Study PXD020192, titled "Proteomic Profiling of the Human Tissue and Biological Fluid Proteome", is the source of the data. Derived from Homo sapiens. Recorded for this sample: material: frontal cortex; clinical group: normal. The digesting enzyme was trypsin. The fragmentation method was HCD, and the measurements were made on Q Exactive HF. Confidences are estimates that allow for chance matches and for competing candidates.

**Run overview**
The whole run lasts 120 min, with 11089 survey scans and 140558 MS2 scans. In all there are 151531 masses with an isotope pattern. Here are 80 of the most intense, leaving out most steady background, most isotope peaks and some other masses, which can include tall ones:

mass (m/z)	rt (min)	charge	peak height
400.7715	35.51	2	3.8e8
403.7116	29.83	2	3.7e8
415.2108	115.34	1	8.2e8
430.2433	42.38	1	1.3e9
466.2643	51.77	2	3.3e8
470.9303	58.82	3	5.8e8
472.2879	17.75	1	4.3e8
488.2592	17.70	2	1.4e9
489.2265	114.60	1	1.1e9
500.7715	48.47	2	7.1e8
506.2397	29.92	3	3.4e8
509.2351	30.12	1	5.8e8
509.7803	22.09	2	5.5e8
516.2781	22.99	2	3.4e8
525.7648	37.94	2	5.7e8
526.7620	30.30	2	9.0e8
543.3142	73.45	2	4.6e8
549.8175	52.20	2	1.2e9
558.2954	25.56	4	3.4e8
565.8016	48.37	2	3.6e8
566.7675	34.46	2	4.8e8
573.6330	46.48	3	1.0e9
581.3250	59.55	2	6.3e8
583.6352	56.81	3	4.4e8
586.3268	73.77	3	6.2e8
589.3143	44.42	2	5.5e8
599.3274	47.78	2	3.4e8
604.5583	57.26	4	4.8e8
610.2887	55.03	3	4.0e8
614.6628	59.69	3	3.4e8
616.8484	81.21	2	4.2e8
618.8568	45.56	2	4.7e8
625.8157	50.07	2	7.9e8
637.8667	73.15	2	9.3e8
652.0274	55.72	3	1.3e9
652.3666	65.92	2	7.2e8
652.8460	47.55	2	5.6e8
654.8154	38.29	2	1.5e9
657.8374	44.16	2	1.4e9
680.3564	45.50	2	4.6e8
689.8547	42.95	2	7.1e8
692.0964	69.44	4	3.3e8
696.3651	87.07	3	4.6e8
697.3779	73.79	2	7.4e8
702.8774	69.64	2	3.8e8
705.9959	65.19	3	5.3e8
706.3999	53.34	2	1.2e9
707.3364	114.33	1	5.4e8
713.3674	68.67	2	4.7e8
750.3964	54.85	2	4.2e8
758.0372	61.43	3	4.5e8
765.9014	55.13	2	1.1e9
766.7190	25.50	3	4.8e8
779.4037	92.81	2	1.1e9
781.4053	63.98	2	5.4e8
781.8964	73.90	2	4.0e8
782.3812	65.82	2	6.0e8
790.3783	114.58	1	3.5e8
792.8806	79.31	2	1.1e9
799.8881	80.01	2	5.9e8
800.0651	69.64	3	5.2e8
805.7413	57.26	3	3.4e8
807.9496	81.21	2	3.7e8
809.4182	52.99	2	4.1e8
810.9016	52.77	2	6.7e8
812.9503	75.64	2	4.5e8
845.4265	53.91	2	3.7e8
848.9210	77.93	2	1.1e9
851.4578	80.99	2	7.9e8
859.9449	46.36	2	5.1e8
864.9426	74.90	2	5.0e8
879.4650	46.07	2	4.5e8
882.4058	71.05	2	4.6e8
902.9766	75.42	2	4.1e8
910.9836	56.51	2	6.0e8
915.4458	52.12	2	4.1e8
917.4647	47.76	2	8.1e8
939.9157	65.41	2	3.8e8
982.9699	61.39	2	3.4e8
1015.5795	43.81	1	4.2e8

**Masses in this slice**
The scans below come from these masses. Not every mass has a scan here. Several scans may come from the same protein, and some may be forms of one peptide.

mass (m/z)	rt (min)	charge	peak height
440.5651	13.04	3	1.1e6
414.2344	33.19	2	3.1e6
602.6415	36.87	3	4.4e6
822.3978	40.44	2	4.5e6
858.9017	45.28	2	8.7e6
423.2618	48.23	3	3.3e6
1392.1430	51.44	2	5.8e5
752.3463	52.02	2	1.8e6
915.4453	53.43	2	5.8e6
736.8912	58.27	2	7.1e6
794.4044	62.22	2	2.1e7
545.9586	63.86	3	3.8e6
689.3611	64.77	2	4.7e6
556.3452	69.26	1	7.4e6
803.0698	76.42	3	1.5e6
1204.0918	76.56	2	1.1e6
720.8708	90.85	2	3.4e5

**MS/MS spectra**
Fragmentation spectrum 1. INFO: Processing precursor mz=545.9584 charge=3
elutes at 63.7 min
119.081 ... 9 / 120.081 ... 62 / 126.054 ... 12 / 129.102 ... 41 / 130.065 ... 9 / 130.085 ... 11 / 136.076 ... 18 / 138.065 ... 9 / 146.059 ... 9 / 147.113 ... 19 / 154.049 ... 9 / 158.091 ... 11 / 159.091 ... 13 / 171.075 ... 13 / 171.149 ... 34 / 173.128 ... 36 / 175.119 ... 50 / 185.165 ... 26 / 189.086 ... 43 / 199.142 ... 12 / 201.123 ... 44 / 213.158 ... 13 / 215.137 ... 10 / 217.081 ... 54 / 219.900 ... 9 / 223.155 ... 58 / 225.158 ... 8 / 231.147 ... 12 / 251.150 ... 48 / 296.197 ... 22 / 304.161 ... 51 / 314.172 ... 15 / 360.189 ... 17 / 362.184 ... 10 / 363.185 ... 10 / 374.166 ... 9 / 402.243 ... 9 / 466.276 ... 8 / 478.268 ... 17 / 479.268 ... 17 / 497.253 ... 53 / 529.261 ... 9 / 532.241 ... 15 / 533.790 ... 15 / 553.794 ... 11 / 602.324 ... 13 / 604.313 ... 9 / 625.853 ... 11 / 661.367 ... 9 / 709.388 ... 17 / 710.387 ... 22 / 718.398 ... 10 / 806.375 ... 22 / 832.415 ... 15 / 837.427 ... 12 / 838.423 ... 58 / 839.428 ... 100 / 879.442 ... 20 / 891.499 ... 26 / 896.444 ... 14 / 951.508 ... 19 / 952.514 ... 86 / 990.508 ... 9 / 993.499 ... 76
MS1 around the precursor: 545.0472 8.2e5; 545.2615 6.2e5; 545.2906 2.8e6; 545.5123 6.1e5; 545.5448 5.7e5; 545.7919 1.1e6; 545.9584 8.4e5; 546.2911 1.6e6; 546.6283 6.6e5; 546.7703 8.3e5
Peak assignments: 129.102 y1-H2O | 130.085 y1-NH3 | 136.076 immonium Y | 147.113 y1 | 189.086 a2 | 217.081 b2 | 466.276 y3 | 497.253 y8(2+) | 553.794 y9(2+) | 710.387 y12(2+) | 896.444 y7 | 993.499 y8
Interpretation: SEISLLPSDIDRYK [probable, 90%]
From: Glycerol-3-phosphate dehydrogenase, mitochondrial (GPD2, P43304)

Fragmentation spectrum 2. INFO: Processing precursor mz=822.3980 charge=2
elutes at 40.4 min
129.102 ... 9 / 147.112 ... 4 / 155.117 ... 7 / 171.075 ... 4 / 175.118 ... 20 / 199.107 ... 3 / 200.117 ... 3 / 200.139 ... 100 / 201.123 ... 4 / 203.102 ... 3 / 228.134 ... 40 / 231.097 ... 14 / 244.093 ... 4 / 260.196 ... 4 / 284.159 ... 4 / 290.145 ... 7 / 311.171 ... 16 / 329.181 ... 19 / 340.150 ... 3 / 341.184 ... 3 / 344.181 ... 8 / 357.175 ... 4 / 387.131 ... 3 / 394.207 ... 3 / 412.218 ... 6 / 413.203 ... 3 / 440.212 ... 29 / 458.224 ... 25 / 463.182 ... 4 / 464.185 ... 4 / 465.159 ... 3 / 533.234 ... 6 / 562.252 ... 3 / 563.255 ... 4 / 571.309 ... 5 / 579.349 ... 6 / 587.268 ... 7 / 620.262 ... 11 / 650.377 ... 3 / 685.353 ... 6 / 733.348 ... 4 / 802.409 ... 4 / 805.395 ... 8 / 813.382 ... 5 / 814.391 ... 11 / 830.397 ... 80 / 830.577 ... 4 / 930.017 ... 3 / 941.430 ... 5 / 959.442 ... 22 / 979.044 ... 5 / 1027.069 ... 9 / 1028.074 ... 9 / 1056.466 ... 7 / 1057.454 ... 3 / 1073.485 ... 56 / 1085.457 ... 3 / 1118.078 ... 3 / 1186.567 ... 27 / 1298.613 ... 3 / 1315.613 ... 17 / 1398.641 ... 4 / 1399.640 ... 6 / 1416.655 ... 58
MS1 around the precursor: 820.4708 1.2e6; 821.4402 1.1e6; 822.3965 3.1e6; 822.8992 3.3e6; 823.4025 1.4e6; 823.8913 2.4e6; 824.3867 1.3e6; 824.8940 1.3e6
Peak assignments: 175.118 y1 | 200.139 a2 | 201.123 int. VT | 203.102 int. TE-CO | 228.134 b2 | 231.097 int. TE | 244.093 int. NE | 290.145 y2 | 311.171 b3-H2O | 329.181 b3 | 344.181 int. TEL | 357.175 int. ELN | 412.218 int. PLSN | 440.212 b4-H2O | 458.224 b4 | 533.234 y4 | 571.309 b5 | 620.262 y5 | 685.353 b6 | 733.348 y6 | 813.382 prec-H2O(2+) | 814.391 b7 | 830.397 y7 | 941.430 y8-H2O | 959.442 y8 | 1056.466 y9-NH3 | 1073.485 y9 | 1186.567 y10 | 1315.613 y11 | 1398.641 y12-H2O | 1399.640 y12-NH3 | 1416.655 y12
Interpretation: (+57.02)-AVTELNEPLSNEDR [likely, 70%]
From: 14-3-3 protein eta (YWHAH, Q04917), if the peptide is right

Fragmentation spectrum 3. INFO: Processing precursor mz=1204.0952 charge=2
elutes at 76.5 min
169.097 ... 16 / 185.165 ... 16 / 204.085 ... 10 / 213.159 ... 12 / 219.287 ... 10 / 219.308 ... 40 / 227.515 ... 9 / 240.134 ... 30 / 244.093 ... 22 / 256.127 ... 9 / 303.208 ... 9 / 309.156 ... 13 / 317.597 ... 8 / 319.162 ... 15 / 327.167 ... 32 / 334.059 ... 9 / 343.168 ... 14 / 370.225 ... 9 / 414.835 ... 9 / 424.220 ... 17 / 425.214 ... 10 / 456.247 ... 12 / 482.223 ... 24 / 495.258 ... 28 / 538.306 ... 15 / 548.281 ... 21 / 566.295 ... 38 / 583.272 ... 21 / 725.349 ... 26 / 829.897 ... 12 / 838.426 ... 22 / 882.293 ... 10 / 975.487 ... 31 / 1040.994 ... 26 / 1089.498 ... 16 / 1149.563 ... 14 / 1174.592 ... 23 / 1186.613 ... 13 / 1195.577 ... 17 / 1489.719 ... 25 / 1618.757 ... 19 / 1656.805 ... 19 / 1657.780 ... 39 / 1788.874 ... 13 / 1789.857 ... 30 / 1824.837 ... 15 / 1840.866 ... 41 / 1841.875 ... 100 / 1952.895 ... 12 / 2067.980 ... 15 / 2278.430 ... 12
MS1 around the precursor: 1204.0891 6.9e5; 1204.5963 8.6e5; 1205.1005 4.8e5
Peak assignments: 185.165 a2 | 213.159 b2 | 319.162 y3 | 456.247 b4 | 482.223 y4 | 583.272 y5 | 725.349 y7 | 838.426 y8 | 975.487 y9 | 1089.498 y20-NH3(2+) | 1174.592 y11 | 1195.577 prec-NH3(2+) | 1489.719 y14 | 1618.757 y15 | 1788.874 y17
Interpretation: LVQDYGLESEVAQHLAATYGDK [confident, 99%]
From: Glycerol-3-phosphate dehydrogenase, mitochondrial (GPD2, P43304)

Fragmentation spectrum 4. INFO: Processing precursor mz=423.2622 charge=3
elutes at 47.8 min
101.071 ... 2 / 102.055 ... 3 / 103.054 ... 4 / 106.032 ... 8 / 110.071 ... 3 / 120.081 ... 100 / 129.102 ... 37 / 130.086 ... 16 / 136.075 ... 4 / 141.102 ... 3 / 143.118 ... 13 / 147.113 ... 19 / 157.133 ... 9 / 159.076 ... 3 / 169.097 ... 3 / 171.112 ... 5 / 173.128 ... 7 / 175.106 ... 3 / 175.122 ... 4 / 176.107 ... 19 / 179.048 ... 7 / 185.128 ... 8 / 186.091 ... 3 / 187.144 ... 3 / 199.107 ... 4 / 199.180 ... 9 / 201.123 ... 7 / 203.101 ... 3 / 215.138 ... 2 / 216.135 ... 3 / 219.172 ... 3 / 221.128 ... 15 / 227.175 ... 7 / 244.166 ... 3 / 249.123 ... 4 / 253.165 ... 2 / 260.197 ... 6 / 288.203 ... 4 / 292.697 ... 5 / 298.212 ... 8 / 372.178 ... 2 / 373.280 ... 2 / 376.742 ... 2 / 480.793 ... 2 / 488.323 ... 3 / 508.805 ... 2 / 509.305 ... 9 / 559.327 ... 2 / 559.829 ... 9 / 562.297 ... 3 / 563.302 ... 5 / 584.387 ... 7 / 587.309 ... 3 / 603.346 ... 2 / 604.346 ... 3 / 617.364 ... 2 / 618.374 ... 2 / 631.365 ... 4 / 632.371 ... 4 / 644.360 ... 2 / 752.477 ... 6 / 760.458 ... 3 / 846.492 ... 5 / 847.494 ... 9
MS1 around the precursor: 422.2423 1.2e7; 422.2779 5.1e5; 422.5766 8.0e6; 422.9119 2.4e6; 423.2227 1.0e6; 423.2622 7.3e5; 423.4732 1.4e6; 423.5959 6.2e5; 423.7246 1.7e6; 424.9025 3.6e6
Peak assignments: 129.102 y1-H2O | 130.086 y1-NH3 | 147.113 y1 | 175.106 a2 | 203.101 b2 | 292.697 y5(2+) | 376.742 y7(2+) | 584.387 y5 | 752.477 y7
Interpretation: TTLSLPAPAIRK [probable, 90%]
From: Phospholipid phosphatase 3 (PLPP3, O14495)

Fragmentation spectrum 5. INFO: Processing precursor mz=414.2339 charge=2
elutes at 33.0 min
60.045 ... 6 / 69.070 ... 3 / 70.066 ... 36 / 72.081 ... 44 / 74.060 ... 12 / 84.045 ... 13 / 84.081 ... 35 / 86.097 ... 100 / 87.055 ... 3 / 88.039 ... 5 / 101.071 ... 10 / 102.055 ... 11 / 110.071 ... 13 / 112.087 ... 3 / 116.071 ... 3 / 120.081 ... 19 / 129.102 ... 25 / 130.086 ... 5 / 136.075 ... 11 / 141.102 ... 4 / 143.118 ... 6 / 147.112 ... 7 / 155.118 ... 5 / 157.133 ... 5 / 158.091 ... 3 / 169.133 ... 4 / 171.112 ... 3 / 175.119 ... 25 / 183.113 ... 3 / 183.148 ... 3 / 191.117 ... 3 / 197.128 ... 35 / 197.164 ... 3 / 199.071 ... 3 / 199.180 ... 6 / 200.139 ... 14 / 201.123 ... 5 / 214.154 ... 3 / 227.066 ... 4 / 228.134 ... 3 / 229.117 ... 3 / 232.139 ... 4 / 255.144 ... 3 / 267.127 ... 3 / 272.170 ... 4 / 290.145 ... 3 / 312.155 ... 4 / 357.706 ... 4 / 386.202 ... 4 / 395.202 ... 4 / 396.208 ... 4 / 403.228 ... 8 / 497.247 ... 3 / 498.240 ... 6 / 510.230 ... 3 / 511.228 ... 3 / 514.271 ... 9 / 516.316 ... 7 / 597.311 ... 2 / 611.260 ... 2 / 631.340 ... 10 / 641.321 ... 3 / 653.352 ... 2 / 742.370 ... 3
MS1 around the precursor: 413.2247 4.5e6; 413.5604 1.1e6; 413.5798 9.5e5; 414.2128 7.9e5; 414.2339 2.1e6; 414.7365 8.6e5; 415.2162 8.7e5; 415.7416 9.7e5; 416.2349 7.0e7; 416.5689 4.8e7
Peak assignments: 70.066 immonium P | 72.081 immonium V | 86.097 immonium L/I | 88.039 immonium D | 112.087 immonium R-NH3 | 158.091 y1-NH3 | 169.133 a2 | 175.119 y1 | 197.128 b2 | 201.123 int. DI-CO | 229.117 int. DI | 290.145 y2 | 312.155 b3 | 386.202 y3-NH3 | 403.228 y3 | 516.316 y4 | 631.340 y5 | 653.352 b6
Interpretation: PVDIIDR [probable, 95%]
From: Phospholipid phosphatase 3 (PLPP3, O14495)

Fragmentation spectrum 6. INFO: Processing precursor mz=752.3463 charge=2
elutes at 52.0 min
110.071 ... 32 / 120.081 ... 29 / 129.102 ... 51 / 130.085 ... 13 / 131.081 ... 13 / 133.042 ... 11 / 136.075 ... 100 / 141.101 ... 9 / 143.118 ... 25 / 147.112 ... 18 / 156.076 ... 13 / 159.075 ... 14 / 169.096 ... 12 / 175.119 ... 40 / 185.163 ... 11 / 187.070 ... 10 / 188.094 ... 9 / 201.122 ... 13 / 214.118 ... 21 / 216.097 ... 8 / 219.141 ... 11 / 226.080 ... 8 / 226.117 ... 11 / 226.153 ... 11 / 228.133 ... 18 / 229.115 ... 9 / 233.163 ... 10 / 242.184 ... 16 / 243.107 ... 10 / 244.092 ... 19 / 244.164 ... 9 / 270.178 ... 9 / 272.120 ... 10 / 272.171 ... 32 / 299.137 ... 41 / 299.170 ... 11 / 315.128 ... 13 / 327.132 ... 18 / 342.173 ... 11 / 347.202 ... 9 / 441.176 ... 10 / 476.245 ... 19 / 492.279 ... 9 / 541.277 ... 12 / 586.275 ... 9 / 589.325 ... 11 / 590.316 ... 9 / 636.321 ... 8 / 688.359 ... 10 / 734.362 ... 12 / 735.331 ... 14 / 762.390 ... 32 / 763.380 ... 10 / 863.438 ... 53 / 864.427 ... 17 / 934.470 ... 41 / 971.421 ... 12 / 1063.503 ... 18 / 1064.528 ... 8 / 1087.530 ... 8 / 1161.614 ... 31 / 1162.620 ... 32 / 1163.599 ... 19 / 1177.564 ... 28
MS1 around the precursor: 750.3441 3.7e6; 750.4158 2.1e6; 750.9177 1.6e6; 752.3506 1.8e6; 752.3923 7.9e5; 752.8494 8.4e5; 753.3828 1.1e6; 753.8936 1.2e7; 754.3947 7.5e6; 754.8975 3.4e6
Peak assignments: 136.075 immonium Y | 175.119 y1 | 216.097 int. TGG | 272.171 y2 | 299.137 a2 | 315.128 int. NEA | 327.132 b2 | 441.176 b3 | 762.390 y7 | 863.438 y8 | 934.470 y9 | 1063.503 y10 | 1177.564 y11
Interpretation: YYNEATGGNYVPR [confident, 99%]
From: Tubulin beta-4A chain (TUBB4A, P04350)

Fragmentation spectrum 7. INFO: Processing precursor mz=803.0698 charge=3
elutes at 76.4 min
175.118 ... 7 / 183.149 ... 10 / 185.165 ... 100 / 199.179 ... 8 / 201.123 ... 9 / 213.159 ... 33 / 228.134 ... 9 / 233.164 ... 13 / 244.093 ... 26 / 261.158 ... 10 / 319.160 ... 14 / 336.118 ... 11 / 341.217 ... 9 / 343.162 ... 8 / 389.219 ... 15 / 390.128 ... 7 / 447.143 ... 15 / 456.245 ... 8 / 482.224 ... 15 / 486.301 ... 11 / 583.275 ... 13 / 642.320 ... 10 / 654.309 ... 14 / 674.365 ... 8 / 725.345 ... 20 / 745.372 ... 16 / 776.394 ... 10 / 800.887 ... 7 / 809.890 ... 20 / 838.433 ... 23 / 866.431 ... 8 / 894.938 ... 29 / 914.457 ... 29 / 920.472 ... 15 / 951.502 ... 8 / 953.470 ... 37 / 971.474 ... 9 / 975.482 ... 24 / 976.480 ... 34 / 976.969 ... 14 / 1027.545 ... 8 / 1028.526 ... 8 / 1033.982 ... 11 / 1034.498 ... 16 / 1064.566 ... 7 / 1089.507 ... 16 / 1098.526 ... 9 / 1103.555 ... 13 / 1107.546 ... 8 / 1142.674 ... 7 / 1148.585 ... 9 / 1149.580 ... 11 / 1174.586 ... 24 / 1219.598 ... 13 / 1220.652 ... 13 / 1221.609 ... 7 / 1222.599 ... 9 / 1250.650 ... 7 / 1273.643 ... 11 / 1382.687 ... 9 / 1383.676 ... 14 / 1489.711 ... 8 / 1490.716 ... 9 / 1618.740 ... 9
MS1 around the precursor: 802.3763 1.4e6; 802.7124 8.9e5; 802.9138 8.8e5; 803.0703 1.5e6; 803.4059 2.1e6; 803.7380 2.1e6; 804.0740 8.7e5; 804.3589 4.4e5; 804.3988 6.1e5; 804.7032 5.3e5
The same neutral mass as scan 3, at another charge and at about the same time. Shared peaks include that scan's y4, y5, y7, y8, y9, y11, y14 and y15.
Peak assignments: 185.165 a2 | 213.159 b2 | 228.134 int. VQ | 244.093 int. QD | 319.160 y3 | 336.118 int. DYG | 341.217 b3 | 343.162 int. VQD | 456.245 b4 | 482.224 y4 | 583.275 y5 | 654.309 y6 | 725.345 y7 | 745.372 y14(2+) | 800.887 y15-H2O(2+) | 809.890 y15(2+) | 838.433 y8 | 866.431 y16(2+) | 894.938 y17(2+) | 975.482 y9 | 976.480 y18(2+) | 1033.982 y19(2+) | 1089.507 y20-NH3(2+) | 1103.555 y10 | 1174.586 y11 | 1273.643 y12 | 1489.711 y14 | 1490.716 y14 isotope | 1618.740 y15
Interpretation: LVQDYGLESEVAQHLAATYGDK [probable, 90%]
From: Glycerol-3-phosphate dehydrogenase, mitochondrial (GPD2, P43304)

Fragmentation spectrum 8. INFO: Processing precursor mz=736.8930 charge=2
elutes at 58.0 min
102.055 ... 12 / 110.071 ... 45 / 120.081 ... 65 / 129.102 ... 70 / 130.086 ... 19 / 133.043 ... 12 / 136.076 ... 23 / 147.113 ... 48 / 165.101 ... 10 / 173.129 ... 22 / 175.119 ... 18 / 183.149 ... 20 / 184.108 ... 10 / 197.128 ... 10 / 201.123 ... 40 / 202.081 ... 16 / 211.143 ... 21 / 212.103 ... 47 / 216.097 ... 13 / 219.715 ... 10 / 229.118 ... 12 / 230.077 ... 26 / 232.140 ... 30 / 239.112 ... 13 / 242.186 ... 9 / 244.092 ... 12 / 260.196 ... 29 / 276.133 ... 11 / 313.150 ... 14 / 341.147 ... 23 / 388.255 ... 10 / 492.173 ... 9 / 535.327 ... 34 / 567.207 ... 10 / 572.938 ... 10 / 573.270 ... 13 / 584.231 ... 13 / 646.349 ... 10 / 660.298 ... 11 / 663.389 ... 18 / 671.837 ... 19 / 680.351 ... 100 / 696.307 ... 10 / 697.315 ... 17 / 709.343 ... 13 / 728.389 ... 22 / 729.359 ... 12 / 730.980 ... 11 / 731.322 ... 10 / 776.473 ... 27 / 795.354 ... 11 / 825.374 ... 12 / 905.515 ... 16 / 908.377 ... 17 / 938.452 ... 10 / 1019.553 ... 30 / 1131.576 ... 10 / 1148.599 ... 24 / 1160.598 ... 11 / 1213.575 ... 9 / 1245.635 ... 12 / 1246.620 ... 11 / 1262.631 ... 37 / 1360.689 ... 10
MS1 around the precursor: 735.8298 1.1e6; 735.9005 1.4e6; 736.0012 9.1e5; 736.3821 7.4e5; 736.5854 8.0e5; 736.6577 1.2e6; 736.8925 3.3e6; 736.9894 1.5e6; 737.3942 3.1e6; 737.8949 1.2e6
Peak assignments: 102.055 immonium E | 120.081 immonium F | 129.102 y1-H2O | 130.086 y1-NH3 | 147.113 y1 | 183.149 a2 | 184.108 int. PN-CO | 211.143 b2 | 212.103 int. PN | 216.097 int. NE-CO | 242.186 y2-H2O | 244.092 int. NE | 260.196 y2 | 276.133 int. QF | 341.147 int. PNE | 388.255 y3 | 535.327 y4 | 584.231 int. PNENE | 646.349 y5-NH3 | 663.389 y5 | 671.837 y11-NH3(2+) | 680.351 y11(2+) | 697.315 b6 | 728.389 prec-NH3(2+) | 776.473 y6 | 905.515 y7 | 938.452 b8 | 1019.553 y8 | 1131.576 y9-NH3 | 1148.599 y9 | 1213.575 b10 | 1245.635 y10-NH3 | 1262.631 y10
Interpretation: IPNENELQFQIK [confident, 99%]
From: AP-2 complex subunit beta (AP2B1, P63010)

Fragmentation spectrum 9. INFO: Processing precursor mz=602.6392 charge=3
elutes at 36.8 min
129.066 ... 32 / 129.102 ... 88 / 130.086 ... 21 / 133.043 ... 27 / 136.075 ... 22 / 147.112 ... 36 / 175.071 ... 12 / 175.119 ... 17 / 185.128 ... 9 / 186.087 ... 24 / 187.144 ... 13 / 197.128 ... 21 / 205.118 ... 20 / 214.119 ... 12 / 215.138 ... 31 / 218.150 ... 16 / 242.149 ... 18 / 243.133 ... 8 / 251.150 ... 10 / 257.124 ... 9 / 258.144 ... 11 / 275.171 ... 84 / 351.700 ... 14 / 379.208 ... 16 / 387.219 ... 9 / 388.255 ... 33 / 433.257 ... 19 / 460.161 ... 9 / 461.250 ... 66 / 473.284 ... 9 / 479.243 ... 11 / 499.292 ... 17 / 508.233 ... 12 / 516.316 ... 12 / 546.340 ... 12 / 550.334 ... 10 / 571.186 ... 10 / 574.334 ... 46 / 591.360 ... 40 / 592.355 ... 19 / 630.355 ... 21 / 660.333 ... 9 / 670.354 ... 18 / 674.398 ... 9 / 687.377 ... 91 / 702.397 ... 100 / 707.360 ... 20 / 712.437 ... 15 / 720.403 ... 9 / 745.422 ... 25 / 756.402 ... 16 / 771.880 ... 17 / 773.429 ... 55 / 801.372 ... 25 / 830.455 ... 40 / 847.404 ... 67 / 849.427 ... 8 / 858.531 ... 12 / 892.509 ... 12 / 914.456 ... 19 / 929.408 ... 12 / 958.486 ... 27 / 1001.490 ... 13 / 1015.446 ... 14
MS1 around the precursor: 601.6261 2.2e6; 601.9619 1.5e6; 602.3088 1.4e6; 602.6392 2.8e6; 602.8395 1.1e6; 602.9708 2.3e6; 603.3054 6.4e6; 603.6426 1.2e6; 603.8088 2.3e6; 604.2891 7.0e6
Peak assignments: 129.066 int. AG | 129.102 y1-H2O | 130.086 y1-NH3 | 133.043 immonium C(cam) | 147.112 y1 | 215.138 a2 | 218.150 y2 | 242.149 int. IQ | 243.133 b2 | 251.150 int. HI | 257.124 int. QAG | 258.144 y3-NH3 | 275.171 y3 | 351.700 b6-H2O(2+) | 379.208 int. HIQ | 387.219 b7-H2O(2+) | 388.255 y4 | 460.161 int. C(+57.02)GNQ | 461.250 b4-H2O | 508.233 y10(2+) | 516.316 y5 | 574.334 b5-H2O | 630.355 y6 | 670.354 y7-NH3 | 687.377 y7 | 702.397 b6-H2O | 720.403 b6 | 773.429 b7-H2O | 830.455 b8-H2O | 847.404 y8
Interpretation: EIVHIQAGQ(-17.03)C(+57.02)GNQIGAK [unlikely, 35%]; EIVHLQAGQ(-17.03)C(+57.02)GNQIGAK [unlikely, 35%]
I/L variants: identical fragment masses.
From: Tubulin beta-4A chain (TUBB4A, P04350) (or a close relative), if the peptide is right

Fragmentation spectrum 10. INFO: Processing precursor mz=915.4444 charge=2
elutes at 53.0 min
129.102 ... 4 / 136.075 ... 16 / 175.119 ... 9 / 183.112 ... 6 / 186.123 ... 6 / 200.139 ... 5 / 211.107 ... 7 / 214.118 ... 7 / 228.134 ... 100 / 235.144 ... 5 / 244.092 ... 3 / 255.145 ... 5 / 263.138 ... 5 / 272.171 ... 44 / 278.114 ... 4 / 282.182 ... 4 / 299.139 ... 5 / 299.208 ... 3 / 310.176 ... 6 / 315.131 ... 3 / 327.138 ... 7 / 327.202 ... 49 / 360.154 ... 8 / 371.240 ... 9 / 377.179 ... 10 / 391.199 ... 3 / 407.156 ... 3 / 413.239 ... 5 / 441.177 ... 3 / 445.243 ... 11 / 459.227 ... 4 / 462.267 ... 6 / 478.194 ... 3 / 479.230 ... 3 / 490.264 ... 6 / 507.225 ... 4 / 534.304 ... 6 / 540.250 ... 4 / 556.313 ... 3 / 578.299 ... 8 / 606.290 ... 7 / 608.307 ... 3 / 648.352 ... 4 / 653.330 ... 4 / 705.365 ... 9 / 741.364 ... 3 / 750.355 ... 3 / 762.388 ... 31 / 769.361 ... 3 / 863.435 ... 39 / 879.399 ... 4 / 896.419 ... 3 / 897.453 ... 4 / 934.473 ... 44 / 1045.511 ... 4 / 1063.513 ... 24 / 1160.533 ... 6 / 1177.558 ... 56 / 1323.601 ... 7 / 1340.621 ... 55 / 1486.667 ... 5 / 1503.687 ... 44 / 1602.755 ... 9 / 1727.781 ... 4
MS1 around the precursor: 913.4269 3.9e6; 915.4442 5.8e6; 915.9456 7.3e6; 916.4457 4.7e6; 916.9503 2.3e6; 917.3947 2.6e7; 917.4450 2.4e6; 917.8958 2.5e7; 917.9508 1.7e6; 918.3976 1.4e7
Relative to scan 6, the neutral mass is about 326.20 Da heavier. Recurring here: scan 6's y1, y2, y7, y8, y9, y10 and y11. Shifted by that mass: that scan's b2 to 653.330 (b5 here).
Peak assignments: 136.075 immonium Y | 175.119 y1 | 186.123 int. NV-CO | 200.139 a2 | 211.107 b2-NH3 | 214.118 int. NV | 228.134 b2 | 235.144 int. VY-CO | 244.092 int. NE | 255.145 y2-NH3 | 263.138 int. VY | 272.171 y2 | 278.114 int. YN | 299.208 a3 | 310.176 b3-NH3 | 315.131 int. NEA | 327.202 b3 | 371.240 y3 | 377.179 int. NVY | 407.156 int. YNE | 441.177 int. YYN | 459.227 y9-NH3(2+) | 462.267 a4 | 478.194 int. YNEA | 490.264 b4 | 534.304 y4 | 648.352 y5 | 653.330 b5 | 705.365 y6 | 762.388 y7 | 863.435 y8 | 896.419 b7 | 934.473 y9 | 1045.511 y10-H2O | 1063.513 y10 | 1160.533 y11-NH3 | 1177.558 y11 | 1323.601 y12-NH3 | 1340.621 y12 | 1486.667 y13-NH3 | 1503.687 y13 | 1602.755 y14
Interpretation: INVYYNEATGGNYVPR [confident, 99%]
From: Tubulin beta-4A chain (TUBB4A, P04350)

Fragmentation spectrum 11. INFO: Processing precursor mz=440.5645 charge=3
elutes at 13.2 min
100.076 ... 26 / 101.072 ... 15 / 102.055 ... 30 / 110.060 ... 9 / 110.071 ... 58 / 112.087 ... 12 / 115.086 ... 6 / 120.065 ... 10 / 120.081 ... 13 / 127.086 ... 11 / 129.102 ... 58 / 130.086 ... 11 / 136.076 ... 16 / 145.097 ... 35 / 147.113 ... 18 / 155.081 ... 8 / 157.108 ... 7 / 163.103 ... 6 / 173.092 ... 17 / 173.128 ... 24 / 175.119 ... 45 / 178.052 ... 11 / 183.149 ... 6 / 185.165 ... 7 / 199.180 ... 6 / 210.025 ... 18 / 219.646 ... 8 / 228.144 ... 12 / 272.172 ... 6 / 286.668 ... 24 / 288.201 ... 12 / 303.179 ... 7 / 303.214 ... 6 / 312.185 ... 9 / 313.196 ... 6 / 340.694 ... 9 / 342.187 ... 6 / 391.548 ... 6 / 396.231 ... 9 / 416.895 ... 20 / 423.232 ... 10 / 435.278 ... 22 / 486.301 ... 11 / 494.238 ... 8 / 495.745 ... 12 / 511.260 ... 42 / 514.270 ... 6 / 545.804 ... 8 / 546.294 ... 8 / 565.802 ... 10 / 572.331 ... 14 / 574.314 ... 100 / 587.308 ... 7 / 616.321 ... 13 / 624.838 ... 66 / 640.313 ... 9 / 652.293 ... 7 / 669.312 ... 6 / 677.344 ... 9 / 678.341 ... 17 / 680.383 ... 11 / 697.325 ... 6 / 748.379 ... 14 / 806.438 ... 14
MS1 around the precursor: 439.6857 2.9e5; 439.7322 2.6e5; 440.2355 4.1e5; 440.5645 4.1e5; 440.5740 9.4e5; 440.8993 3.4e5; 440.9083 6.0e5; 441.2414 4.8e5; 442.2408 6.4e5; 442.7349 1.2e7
Peak assignments: 102.055 y1-H2O | 110.071 immonium H | 112.087 immonium R-NH3 | 120.065 y1 | 163.103 b3(2+) | 228.144 b2 | 303.179 y5-H2O(2+) | 312.185 y5(2+) | 340.694 y6(2+) | 396.231 b4 | 486.301 y4 | 494.238 b5-NH3 | 495.745 b9(2+) | 511.260 b5 | 680.383 y6 | 697.325 b7
Interpretation: RAPADEGHRPLT [confident, 99%]
From: Small integral membrane protein 13 (SMIM13, P0DJ93)
Likely co-fragmented peptide: ATGQRPHHFLR (3+), giving 173.092 b2 | 175.119 y1 | 288.201 y2 | 514.270 b5 | 572.331 y4 | 748.379 b7 | 806.438 y6

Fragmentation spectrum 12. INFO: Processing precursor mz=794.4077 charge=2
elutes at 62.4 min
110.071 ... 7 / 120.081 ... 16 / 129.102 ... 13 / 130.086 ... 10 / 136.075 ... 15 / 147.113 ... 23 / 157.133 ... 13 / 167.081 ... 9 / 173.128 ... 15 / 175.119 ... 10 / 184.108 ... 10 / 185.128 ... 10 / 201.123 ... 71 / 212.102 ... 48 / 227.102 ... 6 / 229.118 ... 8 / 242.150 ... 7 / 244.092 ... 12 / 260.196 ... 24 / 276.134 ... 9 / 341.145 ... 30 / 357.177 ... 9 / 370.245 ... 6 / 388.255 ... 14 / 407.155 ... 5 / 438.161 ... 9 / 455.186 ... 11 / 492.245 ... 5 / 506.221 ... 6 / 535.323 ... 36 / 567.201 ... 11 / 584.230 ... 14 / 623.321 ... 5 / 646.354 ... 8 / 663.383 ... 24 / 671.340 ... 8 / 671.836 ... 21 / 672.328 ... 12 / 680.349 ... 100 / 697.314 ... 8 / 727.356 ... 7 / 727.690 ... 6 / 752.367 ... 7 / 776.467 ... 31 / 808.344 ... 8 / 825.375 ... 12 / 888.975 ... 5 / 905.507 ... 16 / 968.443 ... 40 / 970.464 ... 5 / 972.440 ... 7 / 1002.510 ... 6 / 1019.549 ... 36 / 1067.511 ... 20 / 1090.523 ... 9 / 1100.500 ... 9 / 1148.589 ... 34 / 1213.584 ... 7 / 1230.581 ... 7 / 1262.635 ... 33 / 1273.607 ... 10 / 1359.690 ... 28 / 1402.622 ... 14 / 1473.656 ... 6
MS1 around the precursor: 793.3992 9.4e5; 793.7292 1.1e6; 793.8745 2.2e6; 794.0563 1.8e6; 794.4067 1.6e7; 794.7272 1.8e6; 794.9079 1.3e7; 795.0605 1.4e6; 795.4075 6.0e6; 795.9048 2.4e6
Relative to scan 8, this peptide measures about 115.03 Da heavier. Shared peaks include that scan's y4, y5, y6, y7, y8, y9, y10 and y11(2+).
Peak assignments: 120.081 immonium F | 129.102 y1-H2O | 130.086 y1-NH3 | 147.113 y1 | 184.108 int. PN-CO | 201.123 a2 | 212.102 int. PN | 229.118 b2 | 242.150 int. LQ | 244.092 int. NE | 260.196 y2 | 276.134 int. QF | 341.145 int. PNE | 357.177 int. NEL | 370.245 y3-H2O | 388.255 y3 | 455.186 int. PNEN | 535.323 y4 | 584.230 int. PNENE | 646.354 y5-NH3 | 663.383 y5 | 671.340 y11-H2O(2+) | 671.836 y11-NH3(2+) | 680.349 y11(2+) | 697.314 int. PNENEL | 776.467 y6 | 905.507 y7 | 1019.549 y8 | 1148.589 y9 | 1262.635 y10 | 1359.690 y11
Interpretation: DIPNENELQFQIK [confident, 99%]
From: AP-2 complex subunit beta (AP2B1, P63010)

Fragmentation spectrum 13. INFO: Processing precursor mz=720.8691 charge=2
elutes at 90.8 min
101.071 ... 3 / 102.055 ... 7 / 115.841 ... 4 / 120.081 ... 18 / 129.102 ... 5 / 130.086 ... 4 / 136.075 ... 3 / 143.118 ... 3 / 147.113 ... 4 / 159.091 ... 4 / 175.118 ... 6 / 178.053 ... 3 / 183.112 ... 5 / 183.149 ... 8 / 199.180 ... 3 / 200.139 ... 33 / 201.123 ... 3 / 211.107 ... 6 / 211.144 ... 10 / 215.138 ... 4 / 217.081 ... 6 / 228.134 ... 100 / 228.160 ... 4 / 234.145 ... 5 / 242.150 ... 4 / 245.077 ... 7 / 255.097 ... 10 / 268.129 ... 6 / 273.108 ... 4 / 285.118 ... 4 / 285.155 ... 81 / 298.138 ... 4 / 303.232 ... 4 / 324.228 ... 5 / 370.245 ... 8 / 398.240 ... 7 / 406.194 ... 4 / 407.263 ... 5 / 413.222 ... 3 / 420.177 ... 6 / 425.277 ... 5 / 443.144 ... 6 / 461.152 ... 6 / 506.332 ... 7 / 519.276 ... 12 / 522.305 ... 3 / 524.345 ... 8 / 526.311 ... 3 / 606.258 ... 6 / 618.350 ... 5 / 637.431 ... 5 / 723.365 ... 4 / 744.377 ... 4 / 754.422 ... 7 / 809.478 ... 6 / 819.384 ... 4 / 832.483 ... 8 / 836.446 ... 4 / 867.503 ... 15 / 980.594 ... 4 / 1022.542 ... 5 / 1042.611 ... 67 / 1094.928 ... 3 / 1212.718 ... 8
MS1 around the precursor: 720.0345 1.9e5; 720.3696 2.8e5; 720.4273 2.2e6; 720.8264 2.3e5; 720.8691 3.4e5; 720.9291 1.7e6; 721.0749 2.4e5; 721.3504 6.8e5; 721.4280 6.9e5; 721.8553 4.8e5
Peak assignments: 102.055 immonium E | 175.118 y1 | 217.081 a2 | 245.077 b2 | 413.222 y3 | 443.144 b4-H2O | 461.152 b4 | 526.311 y4 | 754.422 y6 | 867.503 y7 | 980.594 y8
Interpretation: DEDTIIDIITHR [probable, 90%]
From: Annexin A6 (ANXA6, P08133)

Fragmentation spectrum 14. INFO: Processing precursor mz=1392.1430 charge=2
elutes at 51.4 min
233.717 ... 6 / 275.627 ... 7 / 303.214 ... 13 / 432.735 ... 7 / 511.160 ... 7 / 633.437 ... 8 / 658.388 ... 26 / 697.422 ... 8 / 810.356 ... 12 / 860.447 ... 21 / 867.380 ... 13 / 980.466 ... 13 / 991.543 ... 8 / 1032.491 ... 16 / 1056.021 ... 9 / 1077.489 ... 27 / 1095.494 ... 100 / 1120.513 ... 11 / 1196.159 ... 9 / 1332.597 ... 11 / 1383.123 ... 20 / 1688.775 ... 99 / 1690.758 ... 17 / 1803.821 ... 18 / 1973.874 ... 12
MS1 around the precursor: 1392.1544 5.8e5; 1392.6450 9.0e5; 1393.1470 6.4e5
Peak assignments: 658.388 y5 | 810.356 b7 | 860.447 y7 | 867.380 b8 | 980.466 b9 | 1032.491 y9 | 1077.489 b10-H2O | 1095.494 b10 | 1120.513 y20(2+) | 1332.597 y11 | 1383.123 prec-H2O(2+) | 1688.775 y15 | 1803.821 y16
Interpretation: EVISDEHGIDPTGTYHGDSDLQLER [probable, 90%]
From: Tubulin beta-4A chain (TUBB4A, P04350) (or a close relative)

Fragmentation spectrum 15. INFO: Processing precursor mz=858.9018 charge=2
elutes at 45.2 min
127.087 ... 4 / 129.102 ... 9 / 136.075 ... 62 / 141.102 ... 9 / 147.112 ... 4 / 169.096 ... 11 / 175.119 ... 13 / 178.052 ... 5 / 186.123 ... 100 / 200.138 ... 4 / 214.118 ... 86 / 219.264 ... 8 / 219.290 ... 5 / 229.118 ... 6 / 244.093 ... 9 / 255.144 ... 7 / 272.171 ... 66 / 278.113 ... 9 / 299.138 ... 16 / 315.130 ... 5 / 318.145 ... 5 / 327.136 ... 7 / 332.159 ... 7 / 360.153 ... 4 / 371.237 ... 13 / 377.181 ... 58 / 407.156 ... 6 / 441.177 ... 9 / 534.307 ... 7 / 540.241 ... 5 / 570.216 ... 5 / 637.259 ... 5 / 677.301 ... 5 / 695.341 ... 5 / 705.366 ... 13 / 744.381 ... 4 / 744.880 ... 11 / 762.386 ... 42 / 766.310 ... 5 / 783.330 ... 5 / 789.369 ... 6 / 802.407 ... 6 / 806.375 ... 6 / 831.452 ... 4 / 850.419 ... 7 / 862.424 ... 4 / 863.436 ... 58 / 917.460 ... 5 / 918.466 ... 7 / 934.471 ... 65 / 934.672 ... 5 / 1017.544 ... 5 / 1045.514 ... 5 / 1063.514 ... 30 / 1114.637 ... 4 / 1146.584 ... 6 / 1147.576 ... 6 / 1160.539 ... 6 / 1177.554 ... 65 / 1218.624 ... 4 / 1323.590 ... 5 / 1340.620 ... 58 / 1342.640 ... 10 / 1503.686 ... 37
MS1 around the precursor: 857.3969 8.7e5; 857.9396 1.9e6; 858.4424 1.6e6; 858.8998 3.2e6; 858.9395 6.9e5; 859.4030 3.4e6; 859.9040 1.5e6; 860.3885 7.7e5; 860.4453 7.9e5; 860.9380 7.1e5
Relative to scan 10, the neutral mass is about 113.09 Da lighter. Shared peaks include scan 10's y6, y7, y8, y9, y10, y11, y12 and y13. Shifted by that mass: scan 10's b3 to 214.118 (b2 here), b4 to 377.181 (b3 here), b5 to 540.241 (b4 here), b7 to 783.330 (b6 here).
Peak assignments: 136.075 immonium Y | 175.119 y1 | 186.123 a2 | 214.118 b2 | 244.093 int. NE | 255.144 y2-NH3 | 272.171 y2 | 278.113 int. YN | 299.138 int. YY-CO | 315.130 int. NEA | 327.136 int. YY | 360.153 b3-NH3 | 371.237 y3 | 377.181 b3 | 407.156 int. YNE | 441.177 int. YYN | 534.307 y4 | 540.241 b4 | 570.216 int. YYNE | 637.259 b5-NH3 | 705.366 y6 | 762.386 y7 | 783.330 b6 | 863.436 y8 | 934.471 y9 | 1063.514 y10 | 1160.539 y11-NH3 | 1177.554 y11 | 1323.590 y12-NH3 | 1340.620 y12 | 1503.686 y13
Interpretation: NVYYNEATGGNYVPR [confident, 99%]
From: Tubulin beta-4A chain (TUBB4A, P04350)

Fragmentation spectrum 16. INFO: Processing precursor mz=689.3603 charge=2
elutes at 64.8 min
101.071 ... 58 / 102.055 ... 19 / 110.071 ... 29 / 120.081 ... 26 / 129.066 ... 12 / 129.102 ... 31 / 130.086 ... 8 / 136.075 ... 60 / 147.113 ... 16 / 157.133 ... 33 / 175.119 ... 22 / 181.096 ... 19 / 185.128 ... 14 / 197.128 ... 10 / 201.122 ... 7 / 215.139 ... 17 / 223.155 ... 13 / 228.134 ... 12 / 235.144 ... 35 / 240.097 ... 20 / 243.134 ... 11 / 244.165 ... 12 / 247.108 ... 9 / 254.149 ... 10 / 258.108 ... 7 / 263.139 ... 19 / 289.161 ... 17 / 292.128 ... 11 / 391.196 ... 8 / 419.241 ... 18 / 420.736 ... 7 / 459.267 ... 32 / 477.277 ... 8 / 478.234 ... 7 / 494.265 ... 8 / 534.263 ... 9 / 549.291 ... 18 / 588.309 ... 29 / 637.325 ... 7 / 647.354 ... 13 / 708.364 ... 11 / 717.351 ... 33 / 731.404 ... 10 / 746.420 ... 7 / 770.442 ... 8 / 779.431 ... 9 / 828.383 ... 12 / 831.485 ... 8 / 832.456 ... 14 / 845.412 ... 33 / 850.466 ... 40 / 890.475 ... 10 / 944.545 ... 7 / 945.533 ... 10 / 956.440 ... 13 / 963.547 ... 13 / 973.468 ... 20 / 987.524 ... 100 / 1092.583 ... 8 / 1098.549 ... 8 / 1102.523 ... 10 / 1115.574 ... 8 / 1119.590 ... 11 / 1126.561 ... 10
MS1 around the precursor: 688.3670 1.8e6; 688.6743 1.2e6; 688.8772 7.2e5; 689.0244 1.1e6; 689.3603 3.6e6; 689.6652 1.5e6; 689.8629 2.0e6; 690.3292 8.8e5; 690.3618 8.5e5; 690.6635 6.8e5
Peak assignments: 101.071 immonium Q | 120.081 immonium F | 136.075 immonium Y | 175.119 y1 | 235.144 a2 | 263.139 b2 | 391.196 b3 | 419.241 y3 | 494.265 y9(2+) | 534.263 y4 | 549.291 y10-H2O(2+) | 647.354 y5 | 746.420 y6 | 890.475 y8 | 987.524 y9 | 1098.549 y10-NH3 | 1115.574 y10
Interpretation: VYQPGSVLDFPR [confident, 99%]
From: Guanine nucleotide-binding protein-like 1 (GNL1, P36915)

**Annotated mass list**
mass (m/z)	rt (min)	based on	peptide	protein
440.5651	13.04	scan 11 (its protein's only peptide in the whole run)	RAPADEGHRPLT	SMIM13 (rests on one peptide)
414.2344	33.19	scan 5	PVDIIDR	PLPP3
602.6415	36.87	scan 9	EIVHIQAGQ(-17.03)C(+57.02)GNQIGAK (only a guess)	TUBB4A (or a close relative), if the peptide is right
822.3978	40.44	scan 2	(+57.02)-AVTELNEPLSNEDR (uncertain)	YWHAH, if the peptide is right
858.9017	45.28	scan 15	NVYYNEATGGNYVPR	TUBB4A
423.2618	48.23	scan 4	TTLSLPAPAIRK	PLPP3
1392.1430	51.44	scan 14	EVISDEHGIDPTGTYHGDSDLQLER	TUBB4A (or a close relative)
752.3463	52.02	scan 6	YYNEATGGNYVPR	TUBB4A
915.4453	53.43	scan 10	INVYYNEATGGNYVPR	TUBB4A
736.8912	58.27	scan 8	IPNENELQFQIK	AP2B1
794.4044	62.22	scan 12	DIPNENELQFQIK	AP2B1
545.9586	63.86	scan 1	SEISLLPSDIDRYK	GPD2
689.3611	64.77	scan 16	VYQPGSVLDFPR	GNL1
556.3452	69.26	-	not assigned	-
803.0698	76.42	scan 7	LVQDYGLESEVAQHLAATYGDK	GPD2
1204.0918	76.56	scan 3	LVQDYGLESEVAQHLAATYGDK	GPD2
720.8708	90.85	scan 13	DEDTIIDIITHR	ANXA6

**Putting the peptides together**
- Scans 1, 3 and 7: 2 peptides of Glycerol-3-phosphate dehydrogenase, mitochondrial (GPD2, P43304). These scans cover residues 483-504 and 616-629 of its 727 residues.
- Scans 4 and 5: 2 peptides of Phospholipid phosphatase 3 (PLPP3, O14495). These scans cover residues 282-293 and 298-304 of its 311 residues.
- Scans 6, 10, 14 and 15: 4 peptides of Tubulin beta-4A chain (TUBB4A, P04350). These scans cover residues 22-62 of its 444 residues. 1 of the peptides could also come from a close relative. Scan 9 may belong here too.
- Scans 8 and 12: 2 peptides of AP-2 complex subunit beta (AP2B1, P63010). These scans cover residues 843-855 of its 937 residues.